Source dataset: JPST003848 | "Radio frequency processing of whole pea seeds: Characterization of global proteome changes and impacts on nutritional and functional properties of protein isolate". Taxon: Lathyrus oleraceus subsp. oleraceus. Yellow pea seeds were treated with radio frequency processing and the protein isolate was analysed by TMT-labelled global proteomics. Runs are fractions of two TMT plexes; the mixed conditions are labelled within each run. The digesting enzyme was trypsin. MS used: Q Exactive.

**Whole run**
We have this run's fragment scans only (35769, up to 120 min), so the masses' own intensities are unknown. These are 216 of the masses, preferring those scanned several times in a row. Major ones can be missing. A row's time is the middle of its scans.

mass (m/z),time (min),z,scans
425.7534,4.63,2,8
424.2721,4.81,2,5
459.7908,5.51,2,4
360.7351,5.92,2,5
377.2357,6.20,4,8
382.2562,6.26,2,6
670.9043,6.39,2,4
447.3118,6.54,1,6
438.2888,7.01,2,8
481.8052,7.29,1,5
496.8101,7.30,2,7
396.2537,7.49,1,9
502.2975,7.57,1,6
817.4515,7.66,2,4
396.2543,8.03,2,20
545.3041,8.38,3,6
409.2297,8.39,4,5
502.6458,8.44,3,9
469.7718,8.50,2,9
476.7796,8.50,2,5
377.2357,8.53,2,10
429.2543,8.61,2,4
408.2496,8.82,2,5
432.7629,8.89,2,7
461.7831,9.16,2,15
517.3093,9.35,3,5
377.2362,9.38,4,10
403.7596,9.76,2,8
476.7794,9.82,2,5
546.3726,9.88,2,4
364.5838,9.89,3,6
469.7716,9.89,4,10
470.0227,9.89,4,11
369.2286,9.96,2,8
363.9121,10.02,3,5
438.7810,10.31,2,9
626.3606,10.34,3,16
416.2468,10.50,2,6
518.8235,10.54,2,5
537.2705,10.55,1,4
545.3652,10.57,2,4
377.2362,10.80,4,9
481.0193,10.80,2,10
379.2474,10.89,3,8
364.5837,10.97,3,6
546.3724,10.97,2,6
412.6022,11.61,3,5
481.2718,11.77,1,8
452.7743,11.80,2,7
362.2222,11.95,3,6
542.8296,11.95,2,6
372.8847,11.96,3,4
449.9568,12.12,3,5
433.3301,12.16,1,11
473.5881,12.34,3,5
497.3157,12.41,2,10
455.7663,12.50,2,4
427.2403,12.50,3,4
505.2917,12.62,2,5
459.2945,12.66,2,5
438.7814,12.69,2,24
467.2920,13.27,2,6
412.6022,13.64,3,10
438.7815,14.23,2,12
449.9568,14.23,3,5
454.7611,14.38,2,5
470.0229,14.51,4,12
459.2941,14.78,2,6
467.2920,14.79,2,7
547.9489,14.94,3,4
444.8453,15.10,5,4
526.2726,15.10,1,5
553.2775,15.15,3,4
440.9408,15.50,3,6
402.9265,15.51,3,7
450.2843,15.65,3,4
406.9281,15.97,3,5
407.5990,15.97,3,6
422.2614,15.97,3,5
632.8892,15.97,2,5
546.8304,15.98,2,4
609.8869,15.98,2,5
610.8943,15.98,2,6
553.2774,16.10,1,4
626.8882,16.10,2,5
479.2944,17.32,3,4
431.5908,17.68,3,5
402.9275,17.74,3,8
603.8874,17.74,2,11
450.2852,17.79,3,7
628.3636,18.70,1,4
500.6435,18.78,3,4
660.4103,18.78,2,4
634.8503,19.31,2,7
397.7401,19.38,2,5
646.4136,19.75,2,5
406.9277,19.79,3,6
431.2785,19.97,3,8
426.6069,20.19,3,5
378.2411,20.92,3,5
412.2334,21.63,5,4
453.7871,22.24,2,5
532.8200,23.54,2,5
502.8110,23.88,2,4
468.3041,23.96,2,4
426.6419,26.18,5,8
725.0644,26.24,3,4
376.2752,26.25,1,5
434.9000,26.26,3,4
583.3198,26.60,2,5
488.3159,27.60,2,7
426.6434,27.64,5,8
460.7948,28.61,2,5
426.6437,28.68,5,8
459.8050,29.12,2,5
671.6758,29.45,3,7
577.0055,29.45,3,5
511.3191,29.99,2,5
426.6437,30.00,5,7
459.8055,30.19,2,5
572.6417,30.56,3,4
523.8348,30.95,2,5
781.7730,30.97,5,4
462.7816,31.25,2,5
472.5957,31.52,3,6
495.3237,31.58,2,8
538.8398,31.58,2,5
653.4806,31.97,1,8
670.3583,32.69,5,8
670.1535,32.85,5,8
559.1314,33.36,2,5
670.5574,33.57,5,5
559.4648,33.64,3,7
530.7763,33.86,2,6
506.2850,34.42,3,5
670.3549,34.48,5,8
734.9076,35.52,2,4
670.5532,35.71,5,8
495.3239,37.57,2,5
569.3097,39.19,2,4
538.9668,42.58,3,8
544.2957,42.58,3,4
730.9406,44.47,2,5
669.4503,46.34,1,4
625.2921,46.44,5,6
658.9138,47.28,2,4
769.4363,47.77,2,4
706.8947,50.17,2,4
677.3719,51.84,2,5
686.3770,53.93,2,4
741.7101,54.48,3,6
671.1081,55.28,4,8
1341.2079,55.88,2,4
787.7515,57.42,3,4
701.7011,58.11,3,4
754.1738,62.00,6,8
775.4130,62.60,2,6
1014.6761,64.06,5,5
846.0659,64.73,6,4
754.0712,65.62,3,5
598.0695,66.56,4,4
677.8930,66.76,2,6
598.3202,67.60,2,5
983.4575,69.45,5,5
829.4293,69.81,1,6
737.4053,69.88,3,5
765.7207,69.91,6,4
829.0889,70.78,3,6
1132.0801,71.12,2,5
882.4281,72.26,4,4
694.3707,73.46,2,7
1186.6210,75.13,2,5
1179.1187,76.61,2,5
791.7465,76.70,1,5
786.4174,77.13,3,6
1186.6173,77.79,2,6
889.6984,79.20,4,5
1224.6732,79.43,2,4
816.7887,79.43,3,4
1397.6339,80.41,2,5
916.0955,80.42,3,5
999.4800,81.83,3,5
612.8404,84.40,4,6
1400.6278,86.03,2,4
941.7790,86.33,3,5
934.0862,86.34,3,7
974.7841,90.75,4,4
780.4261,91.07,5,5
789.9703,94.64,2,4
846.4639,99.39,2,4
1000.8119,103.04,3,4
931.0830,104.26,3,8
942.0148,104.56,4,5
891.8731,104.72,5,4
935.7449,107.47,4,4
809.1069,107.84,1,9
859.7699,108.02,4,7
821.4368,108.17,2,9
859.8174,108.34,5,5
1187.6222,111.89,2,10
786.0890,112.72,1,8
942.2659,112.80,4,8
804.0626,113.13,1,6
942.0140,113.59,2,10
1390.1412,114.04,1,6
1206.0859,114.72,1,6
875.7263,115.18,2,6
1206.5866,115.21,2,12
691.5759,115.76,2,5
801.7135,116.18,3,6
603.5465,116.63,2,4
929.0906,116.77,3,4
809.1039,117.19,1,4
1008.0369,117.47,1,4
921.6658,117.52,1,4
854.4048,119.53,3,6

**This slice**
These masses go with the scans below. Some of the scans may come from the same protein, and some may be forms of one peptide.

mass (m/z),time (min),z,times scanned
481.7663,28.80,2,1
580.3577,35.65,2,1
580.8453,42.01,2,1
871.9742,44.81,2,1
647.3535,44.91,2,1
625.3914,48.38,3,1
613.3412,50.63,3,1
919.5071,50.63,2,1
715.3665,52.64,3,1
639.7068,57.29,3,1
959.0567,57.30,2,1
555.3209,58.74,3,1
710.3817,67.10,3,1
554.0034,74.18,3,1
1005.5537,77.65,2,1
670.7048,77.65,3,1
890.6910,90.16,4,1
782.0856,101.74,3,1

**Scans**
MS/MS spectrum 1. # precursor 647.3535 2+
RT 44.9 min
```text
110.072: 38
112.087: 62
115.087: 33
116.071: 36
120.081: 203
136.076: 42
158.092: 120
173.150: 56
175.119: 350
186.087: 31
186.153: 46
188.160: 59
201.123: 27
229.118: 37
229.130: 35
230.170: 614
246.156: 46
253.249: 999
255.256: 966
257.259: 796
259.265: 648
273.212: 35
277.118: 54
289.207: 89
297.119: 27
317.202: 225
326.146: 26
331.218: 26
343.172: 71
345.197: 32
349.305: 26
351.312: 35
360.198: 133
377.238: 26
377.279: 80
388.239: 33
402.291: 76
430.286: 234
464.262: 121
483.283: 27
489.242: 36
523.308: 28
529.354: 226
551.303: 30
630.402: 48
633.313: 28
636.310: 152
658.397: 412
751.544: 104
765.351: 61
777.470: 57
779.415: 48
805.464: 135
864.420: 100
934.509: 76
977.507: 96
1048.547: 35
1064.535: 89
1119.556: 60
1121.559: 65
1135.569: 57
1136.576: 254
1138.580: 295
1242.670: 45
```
Likeliest peptide: [+229.1629]-SIVEFENAR
Certainty: 99%
From: RuBisCO large subunit-binding protein subunit alpha, chloroplastic (P08926)
What each peak is: {"R-NH3 immonium": 112.087, "F immonium": 120.081, "y(1)-NH3": 158.092, "y(1)": 175.119, "y(2)-NH3": 229.130, "intact tag": 230.170, "y(2)": 246.156, "a(1)": 289.207, "b(1)": 317.202, "y(3)-NH3": 343.172, "y(3)": 360.198, "a(2)": 402.291, "b(2)": 430.286, "y(4)": 489.242, "b(3)": 529.354, "a(4)": 630.402, "y(5)": 636.310, "b(4)": 658.397, "y(6)": 765.351, "a(5)": 777.470, "b(5)": 805.464, "y(7)": 864.420, "b(6)": 934.509, "y(8)": 977.507, "b(7)": 1048.547}

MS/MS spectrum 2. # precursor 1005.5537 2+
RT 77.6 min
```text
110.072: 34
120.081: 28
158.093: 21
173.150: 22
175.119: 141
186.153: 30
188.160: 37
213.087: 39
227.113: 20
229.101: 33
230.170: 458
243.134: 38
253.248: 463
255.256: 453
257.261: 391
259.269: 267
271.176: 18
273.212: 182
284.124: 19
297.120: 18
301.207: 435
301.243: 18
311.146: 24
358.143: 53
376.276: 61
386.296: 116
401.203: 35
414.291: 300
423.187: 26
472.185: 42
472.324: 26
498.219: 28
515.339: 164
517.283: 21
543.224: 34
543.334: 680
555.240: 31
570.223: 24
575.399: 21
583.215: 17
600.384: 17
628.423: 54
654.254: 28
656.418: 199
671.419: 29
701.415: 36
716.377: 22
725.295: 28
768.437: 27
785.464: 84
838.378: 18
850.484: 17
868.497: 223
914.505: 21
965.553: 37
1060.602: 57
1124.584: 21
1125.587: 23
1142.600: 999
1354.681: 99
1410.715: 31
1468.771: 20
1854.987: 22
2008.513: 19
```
Likeliest peptide: [+229.1629]-AIELPDPMENAGAALIR
Certainty: 99%
From: RuBisCO large subunit-binding protein subunit alpha, chloroplastic (P08926)
What each peak is: {"y(1)-NH3": 158.093, "y(1)": 175.119, "internal PD": 213.087, "internal PM": 229.101, "intact tag": 230.170, "internal IE": 243.134, "y(2)-NH3": 271.176, "a(1)": 273.212, "b(1)": 301.207, "internal PME": 358.143, "a(2)": 386.296, "b(2)": 414.291, "internal PMEN": 472.185, "y(4)": 472.324, "a(3)": 515.339, "internal PMENA": 543.224, "b(3)": 543.334, "internal PDPME": 570.223, "y(6)": 600.384, "a(4)": 628.423, "b(4)": 656.418, "y(7)": 671.419, "y(8)-NH3": 768.437, "y(8)": 785.464, "b(6)-H2O": 850.484, "b(6)": 868.497, "y(9)": 914.505, "b(7)": 965.553, "y(11)-H2O": 1124.584, "y(11)-H2O+i": 1125.587, "y(11)": 1142.600, "y(13)": 1354.681, "b(11)": 1410.715}

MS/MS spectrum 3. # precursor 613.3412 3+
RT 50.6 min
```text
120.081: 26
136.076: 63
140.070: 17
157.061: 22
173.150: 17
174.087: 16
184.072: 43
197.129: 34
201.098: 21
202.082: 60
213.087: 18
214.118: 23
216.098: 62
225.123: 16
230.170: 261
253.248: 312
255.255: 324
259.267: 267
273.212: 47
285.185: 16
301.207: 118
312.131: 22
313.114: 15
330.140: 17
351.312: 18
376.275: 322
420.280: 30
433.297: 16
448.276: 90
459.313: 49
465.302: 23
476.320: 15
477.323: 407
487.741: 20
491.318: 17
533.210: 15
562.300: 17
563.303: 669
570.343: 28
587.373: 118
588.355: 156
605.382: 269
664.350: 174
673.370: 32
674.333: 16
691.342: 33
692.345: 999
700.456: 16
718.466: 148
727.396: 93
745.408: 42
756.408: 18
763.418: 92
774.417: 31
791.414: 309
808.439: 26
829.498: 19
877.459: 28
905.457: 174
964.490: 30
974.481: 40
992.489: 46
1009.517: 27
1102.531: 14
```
Likeliest peptide: [+229.1629]-AFDEVNSQLQTK[+229.1629]
Certainty: 99%
From: ATP synthase subunit d, mitochondrial (KIW84_065019, A0A9D4WDD3)
What each peak is: {"F immonium": 120.081, "internal NS-CO": 174.087, "internal NS-H2O": 184.072, "internal NS": 202.082, "internal VN": 214.118, "internal SQ": 216.098, "intact tag": 230.170, "a(1)": 273.212, "b(1)": 301.207, "internal NSQ-H2O": 312.131, "internal NSQ": 330.140, "y(1)": 376.275, "a(2)": 420.280, "b(2)": 448.276, "y(2)-H2O": 459.313, "y(2)": 477.323, "b(3)": 563.303, "y(3)-H2O": 587.373, "y(3)-NH3": 588.355, "y(3)": 605.382, "a(4)": 664.350, "b(4)-H2O": 674.333, "b(4)": 692.345, "y(4)-H2O": 700.456, "y(4)": 718.466, "a(5)": 763.418, "b(5)": 791.414, "y(5)-NH3": 829.498, "a(6)": 877.459, "b(6)": 905.457, "a(7)": 964.490, "b(7)-H2O": 974.481, "b(7)": 992.489, "b(8)-H2O": 1102.531}

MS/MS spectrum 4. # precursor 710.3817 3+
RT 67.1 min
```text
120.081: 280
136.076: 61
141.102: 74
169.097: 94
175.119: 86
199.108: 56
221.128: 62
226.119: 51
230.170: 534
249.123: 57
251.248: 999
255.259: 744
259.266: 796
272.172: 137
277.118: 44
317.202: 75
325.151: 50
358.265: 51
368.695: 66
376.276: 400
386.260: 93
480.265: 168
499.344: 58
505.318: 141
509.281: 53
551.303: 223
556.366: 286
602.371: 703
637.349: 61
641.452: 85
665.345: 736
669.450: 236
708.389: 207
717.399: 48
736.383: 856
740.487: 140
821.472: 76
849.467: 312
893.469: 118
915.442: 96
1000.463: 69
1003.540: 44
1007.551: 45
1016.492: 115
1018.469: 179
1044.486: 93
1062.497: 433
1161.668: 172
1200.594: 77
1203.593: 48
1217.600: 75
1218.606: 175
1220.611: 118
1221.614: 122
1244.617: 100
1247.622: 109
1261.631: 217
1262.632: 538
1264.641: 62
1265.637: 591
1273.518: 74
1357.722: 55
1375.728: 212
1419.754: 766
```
Likeliest peptide: [+229.1629]-SYANALVSTFEDPEK[+229.1629]
Certainty: 90%
From: Membrane-associated protein VIPP1, chloroplastic (VIPP1, Q03943)
What each peak is: {"F immonium": 120.081, "Y immonium": 136.076, "intact tag": 230.170, "b(1)": 317.202, "y(1)-H2O": 358.265, "y(1)": 376.276, "b(2)": 480.265, "y(2)": 505.318, "b(3)": 551.303, "y(3)": 602.371, "a(4)": 637.349, "b(4)": 665.345, "a(5)": 708.389, "y(4)": 717.399, "b(5)": 736.383, "a(6)": 821.472, "b(6)": 849.467, "y(10)-H2O": 1375.728}

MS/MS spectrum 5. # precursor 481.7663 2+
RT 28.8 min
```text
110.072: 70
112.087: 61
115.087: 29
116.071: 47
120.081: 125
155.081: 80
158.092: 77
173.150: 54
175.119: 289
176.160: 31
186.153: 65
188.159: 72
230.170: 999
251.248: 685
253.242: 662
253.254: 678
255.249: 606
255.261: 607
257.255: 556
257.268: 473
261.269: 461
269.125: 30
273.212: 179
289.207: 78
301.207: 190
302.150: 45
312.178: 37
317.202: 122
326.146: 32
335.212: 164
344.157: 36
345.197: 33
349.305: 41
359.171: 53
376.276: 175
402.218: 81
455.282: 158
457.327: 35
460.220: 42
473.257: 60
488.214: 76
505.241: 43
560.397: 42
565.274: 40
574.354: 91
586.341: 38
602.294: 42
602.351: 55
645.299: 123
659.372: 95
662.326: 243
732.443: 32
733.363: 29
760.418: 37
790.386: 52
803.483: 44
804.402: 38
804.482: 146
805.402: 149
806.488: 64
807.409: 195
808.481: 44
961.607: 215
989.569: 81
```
Likeliest peptide: [+229.1629]-APGFGER
Certainty: 99%
From: RuBisCO large subunit-binding protein subunit alpha, chloroplastic (P08926)
What each peak is: {"R-NH3 immonium": 112.087, "F immonium": 120.081, "y(1)-NH3": 158.092, "y(1)": 175.119, "intact tag": 230.170, "a(1)": 273.212, "b(1)": 301.207, "y(3)-NH3": 344.157, "b(3)": 455.282, "precursor-NH3^2": 473.257, "y(5)": 565.274, "a(4)": 574.354, "b(4)": 602.351, "y(6)-NH3": 645.299, "b(5)": 659.372, "y(6)": 662.326}

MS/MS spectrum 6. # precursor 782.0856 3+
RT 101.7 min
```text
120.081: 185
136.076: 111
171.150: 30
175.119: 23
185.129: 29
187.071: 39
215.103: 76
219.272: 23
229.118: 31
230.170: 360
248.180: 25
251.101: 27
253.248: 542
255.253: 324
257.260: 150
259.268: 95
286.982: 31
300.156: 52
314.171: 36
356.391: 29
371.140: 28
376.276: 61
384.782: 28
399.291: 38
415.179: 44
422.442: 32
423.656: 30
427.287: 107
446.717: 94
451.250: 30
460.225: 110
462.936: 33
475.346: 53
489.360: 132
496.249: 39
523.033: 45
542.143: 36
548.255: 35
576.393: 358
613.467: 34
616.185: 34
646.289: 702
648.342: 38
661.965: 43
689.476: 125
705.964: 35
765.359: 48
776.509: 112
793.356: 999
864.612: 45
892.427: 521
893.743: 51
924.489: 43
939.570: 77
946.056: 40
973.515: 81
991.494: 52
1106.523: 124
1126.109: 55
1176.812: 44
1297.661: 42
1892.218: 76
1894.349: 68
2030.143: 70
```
Likeliest peptide: [+229.1629]-DDADFVVDALDYSISK[+229.1629]L
Certainty: 99%
From: alanine--glyoxylate transaminase (KIW84_071404, A0A9D4VJC9)
What each peak is: {"F immonium": 120.081, "Y immonium": 136.076, "internal AL": 185.129, "internal DA": 187.071, "internal VD": 215.103, "internal LD": 229.118, "intact tag": 230.170, "internal YS": 251.101, "internal DAL": 300.156, "internal VVD": 314.171, "internal DALD": 415.179, "b(2)": 460.225, "y(2)": 489.360, "y(3)": 576.393, "b(4)": 646.289, "y(4)": 689.476, "a(5)": 765.359, "y(5)": 776.509, "b(5)": 793.356, "b(6)": 892.427, "y(6)": 939.570, "b(7)": 991.494, "b(8)": 1106.523}

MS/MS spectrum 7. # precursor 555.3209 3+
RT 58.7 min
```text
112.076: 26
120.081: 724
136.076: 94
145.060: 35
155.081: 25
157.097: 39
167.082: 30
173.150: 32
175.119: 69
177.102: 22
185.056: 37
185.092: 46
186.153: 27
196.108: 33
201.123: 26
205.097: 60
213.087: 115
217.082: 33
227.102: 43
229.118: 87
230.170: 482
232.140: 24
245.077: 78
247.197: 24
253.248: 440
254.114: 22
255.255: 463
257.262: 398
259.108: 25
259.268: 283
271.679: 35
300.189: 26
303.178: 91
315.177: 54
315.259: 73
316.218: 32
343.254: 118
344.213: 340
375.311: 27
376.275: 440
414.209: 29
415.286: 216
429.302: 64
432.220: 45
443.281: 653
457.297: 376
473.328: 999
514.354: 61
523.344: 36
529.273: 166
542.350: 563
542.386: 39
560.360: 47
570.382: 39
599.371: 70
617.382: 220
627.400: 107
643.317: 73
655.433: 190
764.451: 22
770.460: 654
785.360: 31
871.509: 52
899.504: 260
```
Likeliest peptide: [+229.1629]-NVVLDEFGSPK[+229.1629] with an M+1 precursor
Certainty: 99%
From: RuBisCO large subunit-binding protein subunit alpha, chloroplastic (P08926)
What each peak is: {"F immonium": 120.081, "internal GS": 145.060, "internal SP-CO": 157.097, "internal SP-H2O": 167.082, "internal FG-CO": 177.102, "internal SP": 185.092, "internal LD-CO": 201.123, "internal FG": 205.097, "internal DE-CO": 217.082, "internal LD": 229.118, "intact tag": 230.170, "internal DE": 245.077, "y(3)-H2O^2": 271.679, "y(4)-H2O^2": 300.189, "a(1)": 316.218, "b(1)": 344.213, "y(1)": 376.275, "a(2)": 415.286, "b(2)": 443.281, "y(2)": 473.328, "a(3)": 514.354, "b(3)": 542.350, "y(3)": 560.360, "y(4)-H2O": 599.371, "y(4)": 617.382, "b(4)": 655.433, "y(5)": 764.451, "b(5)": 770.460, "a(6)": 871.509, "b(6)": 899.504}

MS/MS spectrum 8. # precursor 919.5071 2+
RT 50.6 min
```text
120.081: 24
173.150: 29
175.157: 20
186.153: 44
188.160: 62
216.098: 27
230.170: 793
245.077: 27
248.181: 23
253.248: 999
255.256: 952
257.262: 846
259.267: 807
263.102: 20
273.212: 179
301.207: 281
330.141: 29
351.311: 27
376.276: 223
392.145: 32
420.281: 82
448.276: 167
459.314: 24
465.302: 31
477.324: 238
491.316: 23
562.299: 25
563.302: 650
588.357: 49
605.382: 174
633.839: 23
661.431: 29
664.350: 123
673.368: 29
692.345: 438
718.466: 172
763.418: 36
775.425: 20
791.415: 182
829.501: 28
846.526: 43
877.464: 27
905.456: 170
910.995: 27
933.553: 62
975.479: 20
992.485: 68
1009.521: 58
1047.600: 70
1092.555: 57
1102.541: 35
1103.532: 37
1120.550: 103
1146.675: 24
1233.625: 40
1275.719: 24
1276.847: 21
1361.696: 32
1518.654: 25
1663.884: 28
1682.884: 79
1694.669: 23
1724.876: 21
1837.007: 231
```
The same neutral mass as scan 3, at another charge and at about the same time. Recurring here: that scan's b(4), b(5), b(6), b(7), y(1), y(2), y(3) and y(4).
Likeliest peptide: [+229.1629]-AFDEVNSQLQTK[+229.1629]
Certainty: 99%
From: ATP synthase subunit d, mitochondrial (KIW84_065019, A0A9D4WDD3)
What each peak is: {"F immonium": 120.081, "intact tag": 230.170, "a(1)": 273.212, "b(1)": 301.207, "internal NSQ": 330.141, "y(1)": 376.276, "internal FDE": 392.145, "a(2)": 420.281, "b(2)": 448.276, "y(2)-H2O": 459.314, "y(2)": 477.324, "b(3)": 563.302, "y(3)-NH3": 588.357, "y(3)": 605.382, "a(4)": 664.350, "b(4)": 692.345, "y(4)": 718.466, "a(5)": 763.418, "b(5)": 791.415, "y(5)-NH3": 829.501, "y(5)": 846.526, "a(6)": 877.464, "b(6)": 905.456, "precursor-NH3^2": 910.995, "y(6)": 933.553, "b(7)": 992.485, "y(7)": 1047.600, "a(8)": 1092.555, "b(8)-H2O": 1102.541, "b(8)": 1120.550, "y(8)": 1146.675, "b(9)": 1233.625, "y(9)": 1275.719, "b(10)": 1361.696}

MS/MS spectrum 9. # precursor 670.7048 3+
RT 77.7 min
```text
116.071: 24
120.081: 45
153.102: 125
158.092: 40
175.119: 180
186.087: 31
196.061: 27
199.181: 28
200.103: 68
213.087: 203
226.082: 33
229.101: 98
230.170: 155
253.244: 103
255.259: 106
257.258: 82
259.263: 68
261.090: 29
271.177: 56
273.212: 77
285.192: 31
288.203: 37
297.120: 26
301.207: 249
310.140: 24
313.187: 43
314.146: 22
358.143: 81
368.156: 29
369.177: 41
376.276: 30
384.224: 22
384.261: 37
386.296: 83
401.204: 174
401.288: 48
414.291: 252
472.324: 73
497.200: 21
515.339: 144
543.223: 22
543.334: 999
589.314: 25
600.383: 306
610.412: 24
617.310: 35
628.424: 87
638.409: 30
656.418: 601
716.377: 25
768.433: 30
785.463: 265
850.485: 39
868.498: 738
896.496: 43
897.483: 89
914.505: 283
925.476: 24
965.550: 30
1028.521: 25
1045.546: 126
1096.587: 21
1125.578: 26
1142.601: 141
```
Same neutral mass as scan 2, in a different charge state and at about the same time. Shared peaks include that scan's b(6), b(7), y(1), y(4), y(6), y(8), y(9) and y(11).
Likeliest peptide: [+229.1629]-AIELPDPMENAGAALIR
Certainty: 99%
From: RuBisCO large subunit-binding protein subunit alpha, chloroplastic (P08926)
What each peak is: {"y(1)-NH3": 158.092, "y(1)": 175.119, "internal NA": 186.087, "internal AGA": 200.103, "internal PD": 213.087, "internal PM": 229.101, "intact tag": 230.170, "internal ME": 261.090, "y(2)-NH3": 271.177, "a(1)": 273.212, "y(2)": 288.203, "b(1)": 301.207, "internal PDP": 310.140, "internal GAAL": 313.187, "internal NAGA": 314.146, "internal PME": 358.143, "y(3)-NH3": 384.261, "a(2)": 386.296, "y(3)": 401.288, "b(2)": 414.291, "y(4)": 472.324, "a(3)": 515.339, "internal PMENA": 543.223, "b(3)": 543.334, "y(6)": 600.383, "a(4)": 628.424, "b(4)-H2O": 638.409, "b(4)": 656.418, "y(8)-NH3": 768.433, "y(8)": 785.463, "b(6)-H2O": 850.485, "b(6)": 868.498, "y(9)-H2O": 896.496, "y(9)-NH3": 897.483, "y(9)": 914.505, "b(7)": 965.550, "y(10)-NH3": 1028.521, "y(10)": 1045.546, "b(8)": 1096.587, "y(11)-NH3": 1125.578, "y(11)": 1142.601}

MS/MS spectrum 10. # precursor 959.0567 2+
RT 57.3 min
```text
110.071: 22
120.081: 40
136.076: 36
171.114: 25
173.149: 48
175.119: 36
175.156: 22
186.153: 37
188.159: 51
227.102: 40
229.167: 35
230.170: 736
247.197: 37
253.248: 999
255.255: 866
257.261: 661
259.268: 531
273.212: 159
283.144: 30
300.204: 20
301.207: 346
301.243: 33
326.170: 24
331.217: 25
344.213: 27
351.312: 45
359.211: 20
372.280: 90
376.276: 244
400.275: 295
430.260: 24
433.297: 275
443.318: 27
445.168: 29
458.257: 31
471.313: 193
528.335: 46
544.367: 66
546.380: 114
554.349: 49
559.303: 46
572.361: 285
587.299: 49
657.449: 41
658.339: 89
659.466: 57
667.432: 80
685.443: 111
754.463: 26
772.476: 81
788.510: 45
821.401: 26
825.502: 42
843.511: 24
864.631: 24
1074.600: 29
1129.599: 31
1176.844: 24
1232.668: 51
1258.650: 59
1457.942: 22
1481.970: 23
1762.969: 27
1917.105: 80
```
Likeliest peptide: [+229.1629]-AVATISAGNDELIGK[+229.1629]
Certainty: 99%
From: RuBisCO large subunit-binding protein subunit alpha, chloroplastic (P08926)
What each peak is: {"intact tag": 230.170, "a(1)": 273.212, "b(1)": 301.207, "a(2)": 372.280, "y(1)": 376.276, "b(2)": 400.275, "y(2)": 433.297, "a(3)": 443.318, "b(3)": 471.313, "a(4)": 544.367, "y(3)": 546.380, "b(4)-H2O": 554.349, "b(4)": 572.361, "a(5)": 657.449, "y(4)": 659.466, "b(5)-H2O": 667.432, "b(5)": 685.443, "b(6)-H2O": 754.463, "b(6)": 772.476, "y(5)": 788.510, "b(7)-H2O": 825.502, "b(7)": 843.511, "y(8)": 1074.600, "b(10)": 1129.599, "y(10)": 1232.668, "b(11)": 1258.650, "precursor": 1917.105}

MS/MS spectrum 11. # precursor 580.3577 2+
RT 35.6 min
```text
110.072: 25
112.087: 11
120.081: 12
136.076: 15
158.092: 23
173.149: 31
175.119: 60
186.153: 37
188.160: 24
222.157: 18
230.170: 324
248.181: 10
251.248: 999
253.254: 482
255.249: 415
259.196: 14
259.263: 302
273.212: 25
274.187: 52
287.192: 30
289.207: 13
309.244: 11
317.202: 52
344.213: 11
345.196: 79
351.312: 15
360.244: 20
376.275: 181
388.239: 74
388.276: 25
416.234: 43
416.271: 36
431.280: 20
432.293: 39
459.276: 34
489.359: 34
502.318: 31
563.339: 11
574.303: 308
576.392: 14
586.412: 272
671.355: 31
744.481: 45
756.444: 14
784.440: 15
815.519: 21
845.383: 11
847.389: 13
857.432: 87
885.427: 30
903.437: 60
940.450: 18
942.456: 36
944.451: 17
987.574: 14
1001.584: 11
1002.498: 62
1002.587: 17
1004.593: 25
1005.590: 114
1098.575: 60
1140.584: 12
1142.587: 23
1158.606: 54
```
Likeliest peptide: [+229.1629]-DAPASLK[+229.1629]
Certainty: 90%
From: Dolichyl-diphosphooligosaccharide--protein glycosyltransferase subunit 1 (KIW84_050278, A0A9D4WIR9)
What each peak is: {"intact tag": 230.170, "a(1)": 317.202, "b(1)": 345.196, "y(1)": 376.275, "a(2)": 388.239, "b(2)": 416.234, "y(2)": 489.359, "y(3)": 576.392, "b(5)": 671.355, "y(5)": 744.481, "a(6)": 756.444, "b(6)": 784.440, "y(6)": 815.519}

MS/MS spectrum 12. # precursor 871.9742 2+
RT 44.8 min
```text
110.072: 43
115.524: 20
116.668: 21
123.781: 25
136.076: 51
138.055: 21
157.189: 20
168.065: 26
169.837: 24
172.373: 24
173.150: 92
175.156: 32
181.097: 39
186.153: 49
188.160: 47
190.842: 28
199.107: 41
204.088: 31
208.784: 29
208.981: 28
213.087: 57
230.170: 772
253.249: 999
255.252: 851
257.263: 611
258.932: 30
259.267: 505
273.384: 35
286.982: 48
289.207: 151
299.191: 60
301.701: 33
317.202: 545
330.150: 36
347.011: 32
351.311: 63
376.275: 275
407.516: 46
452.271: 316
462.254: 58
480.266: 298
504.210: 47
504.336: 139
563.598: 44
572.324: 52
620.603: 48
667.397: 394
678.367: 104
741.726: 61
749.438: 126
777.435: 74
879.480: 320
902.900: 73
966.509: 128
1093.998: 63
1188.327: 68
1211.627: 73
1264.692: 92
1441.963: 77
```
Likeliest peptide: [+229.1629]-SYPTVSPDYQK[+229.1629]
Certainty: 99%
From: L-ascorbate peroxidase, cytosolic (APX1, P48534)
What each peak is: {"Y immonium": 136.076, "intact tag": 230.170, "a(1)": 289.207, "b(1)": 317.202, "y(1)": 376.275, "a(2)": 452.271, "b(2)-H2O": 462.254, "b(2)": 480.266, "internal PDYQ": 504.210, "y(2)": 504.336, "y(3)": 667.397, "b(4)": 678.367, "a(5)": 749.438, "b(5)": 777.435, "y(5)": 879.480, "y(6)": 966.509}

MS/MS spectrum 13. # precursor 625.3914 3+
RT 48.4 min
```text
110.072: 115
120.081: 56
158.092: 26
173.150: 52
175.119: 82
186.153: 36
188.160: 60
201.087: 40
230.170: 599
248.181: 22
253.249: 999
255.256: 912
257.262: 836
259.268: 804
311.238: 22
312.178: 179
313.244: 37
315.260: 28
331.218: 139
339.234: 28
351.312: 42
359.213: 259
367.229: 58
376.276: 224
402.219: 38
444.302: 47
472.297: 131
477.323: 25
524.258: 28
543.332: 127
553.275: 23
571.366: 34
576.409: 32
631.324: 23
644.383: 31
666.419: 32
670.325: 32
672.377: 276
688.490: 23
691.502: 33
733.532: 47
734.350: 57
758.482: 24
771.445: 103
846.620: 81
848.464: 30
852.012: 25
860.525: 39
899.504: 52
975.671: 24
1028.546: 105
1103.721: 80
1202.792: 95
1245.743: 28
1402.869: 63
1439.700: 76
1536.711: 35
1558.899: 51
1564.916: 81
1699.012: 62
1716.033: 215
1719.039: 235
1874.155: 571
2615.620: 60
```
Likeliest peptide: [+229.1629]-EIAEVQELK[+229.1629]K[+229.1629]
Certainty: 99%
From: ATP synthase subunit d, mitochondrial (KIW84_065019, A0A9D4WDD3)
What each peak is: {"intact tag": 230.170, "a(1)": 331.218, "b(1)": 359.213, "y(1)": 376.276, "a(2)": 444.302, "b(2)": 472.297, "b(3)": 543.332, "a(4)": 644.383, "y(7)^2": 666.419, "b(4)": 672.377, "y(2)": 733.532, "y(9)^2": 758.482, "b(5)": 771.445, "y(3)": 846.620, "b(6)": 899.504, "b(7)": 1028.546, "y(5)": 1103.721, "y(6)": 1202.792, "y(8)": 1402.869, "precursor": 1874.155}

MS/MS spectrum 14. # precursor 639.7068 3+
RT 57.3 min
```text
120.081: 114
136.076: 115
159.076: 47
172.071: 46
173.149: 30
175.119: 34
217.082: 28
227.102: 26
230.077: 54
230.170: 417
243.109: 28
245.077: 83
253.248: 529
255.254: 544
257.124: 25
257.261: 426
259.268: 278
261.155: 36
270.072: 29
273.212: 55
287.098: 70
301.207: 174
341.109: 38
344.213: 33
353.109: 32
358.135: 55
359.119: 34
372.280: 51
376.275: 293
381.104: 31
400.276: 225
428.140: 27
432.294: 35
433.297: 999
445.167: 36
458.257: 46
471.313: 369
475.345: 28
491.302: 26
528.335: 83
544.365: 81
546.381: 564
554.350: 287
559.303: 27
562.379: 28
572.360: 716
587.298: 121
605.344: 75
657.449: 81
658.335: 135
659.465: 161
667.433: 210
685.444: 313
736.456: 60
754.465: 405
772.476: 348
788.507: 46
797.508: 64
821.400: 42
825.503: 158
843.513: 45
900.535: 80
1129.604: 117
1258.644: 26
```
The same neutral mass as scan 10, at another charge and at about the same time. Shared peaks include scan 10's b(7), b(10), b(11), y(1), y(2), y(3), y(4) and y(5).
Likeliest peptide: [+229.1629]-AVATISAGNDELIGK[+229.1629]
Certainty: 99%
From: RuBisCO large subunit-binding protein subunit alpha, chloroplastic (P08926)
What each peak is: {"internal SA": 159.076, "internal GN": 172.071, "internal DE-CO": 217.082, "internal ND": 230.077, "intact tag": 230.170, "internal AGN": 243.109, "internal DE": 245.077, "a(1)": 273.212, "internal GND": 287.098, "b(1)": 301.207, "internal NDE-H2O": 341.109, "internal AGND": 358.135, "internal NDE": 359.119, "a(2)": 372.280, "y(1)": 376.275, "b(2)": 400.276, "y(2)": 433.297, "b(3)": 471.313, "a(4)": 544.365, "y(3)": 546.381, "b(4)-H2O": 554.350, "b(4)": 572.360, "a(5)": 657.449, "y(4)": 659.465, "b(5)-H2O": 667.433, "b(5)": 685.444, "b(6)-H2O": 754.465, "b(6)": 772.476, "y(5)": 788.507, "b(7)-H2O": 825.503, "b(7)": 843.513, "b(8)": 900.535, "b(10)": 1129.604, "b(11)": 1258.644}

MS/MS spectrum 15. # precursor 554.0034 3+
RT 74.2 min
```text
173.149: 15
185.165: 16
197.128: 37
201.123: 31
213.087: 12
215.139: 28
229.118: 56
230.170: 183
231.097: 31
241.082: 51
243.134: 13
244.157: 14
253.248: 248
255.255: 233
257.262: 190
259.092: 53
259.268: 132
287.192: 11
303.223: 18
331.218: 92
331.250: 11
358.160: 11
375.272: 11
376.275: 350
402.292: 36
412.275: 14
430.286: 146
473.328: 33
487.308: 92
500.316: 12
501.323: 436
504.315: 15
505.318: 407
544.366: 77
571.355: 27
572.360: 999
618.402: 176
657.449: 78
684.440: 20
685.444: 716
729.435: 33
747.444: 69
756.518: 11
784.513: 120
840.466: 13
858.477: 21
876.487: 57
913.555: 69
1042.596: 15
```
Likeliest peptide: [+229.1629]-TVAALVEELEK[+229.1629]
Certainty: 99%
From: RuBisCO large subunit-binding protein subunit alpha, chloroplastic (P08926)
What each peak is: {"internal VE-CO": 201.123, "internal EL-CO": 215.139, "internal VE": 229.118, "intact tag": 230.170, "internal EE-CO": 231.097, "internal EE-H2O": 241.082, "internal EL": 243.134, "y(2)-H2O^2": 244.157, "internal EE": 259.092, "a(1)": 303.223, "b(1)": 331.218, "internal VEE": 358.160, "y(1)": 376.275, "a(2)": 402.292, "b(2)-H2O": 412.275, "b(2)": 430.286, "a(3)": 473.328, "y(2)-H2O": 487.308, "b(3)": 501.323, "y(2)": 505.318, "a(4)": 544.366, "b(4)": 572.360, "y(3)": 618.402, "a(5)": 657.449, "b(5)": 685.444, "y(4)-H2O": 729.435, "y(4)": 747.444, "a(6)": 756.518, "b(6)": 784.513, "y(5)-H2O": 858.477, "y(5)": 876.487, "b(7)": 913.555, "b(8)": 1042.596}

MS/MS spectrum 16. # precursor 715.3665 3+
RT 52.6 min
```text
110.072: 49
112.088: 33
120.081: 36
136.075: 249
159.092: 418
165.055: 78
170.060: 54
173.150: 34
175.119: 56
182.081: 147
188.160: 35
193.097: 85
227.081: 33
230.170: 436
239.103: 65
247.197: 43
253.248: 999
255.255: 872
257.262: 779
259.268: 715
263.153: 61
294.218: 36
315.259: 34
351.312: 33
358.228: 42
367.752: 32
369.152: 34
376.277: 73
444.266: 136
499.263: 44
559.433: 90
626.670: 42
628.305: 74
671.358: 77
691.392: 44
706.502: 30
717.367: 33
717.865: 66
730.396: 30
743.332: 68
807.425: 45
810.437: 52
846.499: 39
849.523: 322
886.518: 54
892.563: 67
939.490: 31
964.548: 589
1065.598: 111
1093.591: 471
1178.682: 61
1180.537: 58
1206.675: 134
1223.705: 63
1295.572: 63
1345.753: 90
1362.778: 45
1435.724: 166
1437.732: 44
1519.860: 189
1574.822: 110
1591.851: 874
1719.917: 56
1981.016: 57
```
Likeliest peptide: [+229.1629]-K[+229.1629]FDDEIRNDQWGY
Certainty: 99%
From: ATP synthase subunit d, mitochondrial (KIW84_065019, A0A9D4WDD3)
What each peak is: {"R-NH3 immonium": 112.088, "F immonium": 120.081, "Y immonium": 136.075, "W immonium": 159.092, "y(1)": 182.081, "intact tag": 230.170, "y(2)": 239.103, "b(1)^2": 294.218, "b(2)^2": 367.752, "internal IRND": 499.263, "a(1)": 559.433, "a(2)": 706.502, "b(8)-NH3^2": 730.396, "b(3)": 849.523, "b(4)": 964.548, "a(5)": 1065.598, "b(5)": 1093.591, "a(6)": 1178.682, "y(9)": 1180.537, "b(6)": 1206.675, "y(10)": 1295.572, "b(7)-NH3": 1345.753, "b(7)": 1362.778, "b(9)-NH3": 1574.822, "b(9)": 1591.851, "b(10)": 1719.917}

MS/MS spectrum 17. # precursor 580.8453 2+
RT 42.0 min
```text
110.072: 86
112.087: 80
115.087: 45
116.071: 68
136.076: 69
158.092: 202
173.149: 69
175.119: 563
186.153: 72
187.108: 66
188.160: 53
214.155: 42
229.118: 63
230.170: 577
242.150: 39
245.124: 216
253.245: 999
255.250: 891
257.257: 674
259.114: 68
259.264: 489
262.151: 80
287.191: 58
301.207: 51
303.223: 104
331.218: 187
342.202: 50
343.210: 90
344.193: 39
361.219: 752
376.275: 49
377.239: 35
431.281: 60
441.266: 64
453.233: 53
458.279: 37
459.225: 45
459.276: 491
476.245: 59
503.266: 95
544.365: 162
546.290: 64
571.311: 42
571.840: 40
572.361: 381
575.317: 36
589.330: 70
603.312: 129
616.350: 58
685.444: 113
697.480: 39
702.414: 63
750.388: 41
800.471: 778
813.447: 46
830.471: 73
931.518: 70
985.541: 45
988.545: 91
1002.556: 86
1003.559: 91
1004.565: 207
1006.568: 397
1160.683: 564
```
Likeliest peptide: [+229.1629]-TQILDVSR
Certainty: 99%
From: Leucine-rich repeat-containing N-terminal plant-type domain-containing protein (KIW84_032388, A0A9D5AYM3)
What each peak is: {"R-NH3 immonium": 112.087, "y(1)-NH3": 158.092, "y(1)": 175.119, "internal VS": 187.108, "internal QI-CO": 214.155, "internal LD": 229.118, "intact tag": 230.170, "internal QI": 242.150, "y(2)-NH3": 245.124, "y(2)": 262.151, "a(1)": 303.223, "b(1)": 331.218, "internal ILD": 342.202, "y(3)-H2O": 343.210, "y(3)-NH3": 344.193, "y(3)": 361.219, "a(2)": 431.281, "b(2)-H2O": 441.266, "b(2)": 459.276, "y(4)": 476.245, "a(3)": 544.365, "precursor-H2O^2": 571.840, "b(3)": 572.361, "y(5)": 589.330, "b(4)": 685.444, "y(6)": 702.414, "b(5)": 800.471, "y(7)-NH3": 813.447, "y(7)": 830.471, "precursor": 1160.683}

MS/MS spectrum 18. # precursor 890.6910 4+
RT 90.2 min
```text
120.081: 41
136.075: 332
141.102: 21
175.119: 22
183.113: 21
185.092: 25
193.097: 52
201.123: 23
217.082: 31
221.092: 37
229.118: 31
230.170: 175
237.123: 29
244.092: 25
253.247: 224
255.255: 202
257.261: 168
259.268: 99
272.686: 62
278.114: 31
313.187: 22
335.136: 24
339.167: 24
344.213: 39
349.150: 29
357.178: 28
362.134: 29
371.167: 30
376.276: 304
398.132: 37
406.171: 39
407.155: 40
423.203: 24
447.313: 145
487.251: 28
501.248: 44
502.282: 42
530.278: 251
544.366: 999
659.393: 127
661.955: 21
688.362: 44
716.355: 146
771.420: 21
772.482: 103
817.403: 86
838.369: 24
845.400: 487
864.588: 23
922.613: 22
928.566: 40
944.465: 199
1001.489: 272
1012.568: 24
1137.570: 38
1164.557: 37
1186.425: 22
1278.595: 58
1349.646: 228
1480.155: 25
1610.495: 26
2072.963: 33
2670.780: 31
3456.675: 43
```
Likeliest peptide: [+229.1629]-NGEWEVGYNAMTDTYENLVESGVIDPAK[+229.1629]
Certainty: 99%
From: RuBisCO large subunit-binding protein subunit alpha, chloroplastic (P08926)
What each peak is: {"Y immonium": 136.075, "internal GY-CO": 193.097, "internal EV-CO": 201.123, "internal TD": 217.082, "internal GY": 221.092, "internal EV": 229.118, "intact tag": 230.170, "internal EN": 244.092, "y(3)^2": 272.686, "internal YN": 278.114, "internal GYN": 335.136, "internal ENL-H2O": 339.167, "b(1)": 344.213, "internal YNA": 349.150, "internal ENL": 357.178, "y(1)": 376.276, "internal GYNA": 406.171, "internal YEN": 407.155, "y(2)": 447.313, "a(3)": 502.282, "b(3)": 530.278, "y(3)": 544.366, "y(4)": 659.393, "a(4)": 688.362, "b(4)": 716.355, "y(5)": 772.482, "a(5)": 817.403, "b(5)": 845.400, "y(7)": 928.566, "b(6)": 944.465, "b(7)": 1001.489, "b(8)": 1164.557, "b(9)": 1278.595}

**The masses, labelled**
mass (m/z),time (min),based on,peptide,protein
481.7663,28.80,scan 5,[+229.1629]-APGFGER,"RuBisCO large subunit-binding protein subunit alpha, chloroplastic (P08926)"
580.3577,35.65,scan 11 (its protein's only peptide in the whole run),[+229.1629]-DAPASLK[+229.1629],Dolichyl-diphosphooligosaccharide--protein glycosyltransferase subunit 1 (A0A9D4WIR9) (rests on one peptide)
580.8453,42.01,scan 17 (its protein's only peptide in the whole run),[+229.1629]-TQILDVSR,Leucine-rich repeat-containing N-terminal plant-type domain-containing protein (A0A9D5AYM3) (rests on one peptide)
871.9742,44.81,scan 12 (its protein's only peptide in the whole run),[+229.1629]-SYPTVSPDYQK[+229.1629],APX1 (rests on one peptide)
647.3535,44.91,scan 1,[+229.1629]-SIVEFENAR,"RuBisCO large subunit-binding protein subunit alpha, chloroplastic (P08926)"
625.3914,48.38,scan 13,[+229.1629]-EIAEVQELK[+229.1629]K[+229.1629],"ATP synthase subunit d, mitochondrial (A0A9D4WDD3)"
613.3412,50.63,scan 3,[+229.1629]-AFDEVNSQLQTK[+229.1629],"ATP synthase subunit d, mitochondrial (A0A9D4WDD3)"
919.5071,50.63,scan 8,[+229.1629]-AFDEVNSQLQTK[+229.1629],"ATP synthase subunit d, mitochondrial (A0A9D4WDD3)"
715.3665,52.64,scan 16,[+229.1629]-K[+229.1629]FDDEIRNDQWGY,"ATP synthase subunit d, mitochondrial (A0A9D4WDD3)"
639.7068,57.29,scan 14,[+229.1629]-AVATISAGNDELIGK[+229.1629],"RuBisCO large subunit-binding protein subunit alpha, chloroplastic (P08926)"
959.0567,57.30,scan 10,[+229.1629]-AVATISAGNDELIGK[+229.1629],"RuBisCO large subunit-binding protein subunit alpha, chloroplastic (P08926)"
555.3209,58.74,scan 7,[+229.1629]-NVVLDEFGSPK[+229.1629] with an M+1 precursor,"RuBisCO large subunit-binding protein subunit alpha, chloroplastic (P08926)"
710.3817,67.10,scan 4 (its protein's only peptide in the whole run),[+229.1629]-SYANALVSTFEDPEK[+229.1629],VIPP1 (rests on one peptide)
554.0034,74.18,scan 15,[+229.1629]-TVAALVEELEK[+229.1629],"RuBisCO large subunit-binding protein subunit alpha, chloroplastic (P08926)"
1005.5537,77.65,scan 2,[+229.1629]-AIELPDPMENAGAALIR,"RuBisCO large subunit-binding protein subunit alpha, chloroplastic (P08926)"
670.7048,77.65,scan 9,[+229.1629]-AIELPDPMENAGAALIR,"RuBisCO large subunit-binding protein subunit alpha, chloroplastic (P08926)"
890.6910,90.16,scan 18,[+229.1629]-NGEWEVGYNAMTDTYENLVESGVIDPAK[+229.1629],"RuBisCO large subunit-binding protein subunit alpha, chloroplastic (P08926)"
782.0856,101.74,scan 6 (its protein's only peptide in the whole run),[+229.1629]-DDADFVVDALDYSISK[+229.1629]L,alanine--glyoxylate transaminase (A0A9D4VJC9) (rests on one peptide)

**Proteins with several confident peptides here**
- Scans 1, 2, 5, 7, 9, 10, 14, 15 and 18: 7 peptides of RuBisCO large subunit-binding protein subunit alpha, chloroplastic (P08926). These scans cover residues 83-93, 104-120, 168-178, 191-205, 256-264, 323-329 and 518-545 of its 587 residues.
- Scans 3, 8, 13 and 16: 3 peptides of ATP synthase subunit d, mitochondrial (KIW84_065019, A0A9D4WDD3). These scans cover residues 43-54, 127-136 and 156-168 of its 168 residues.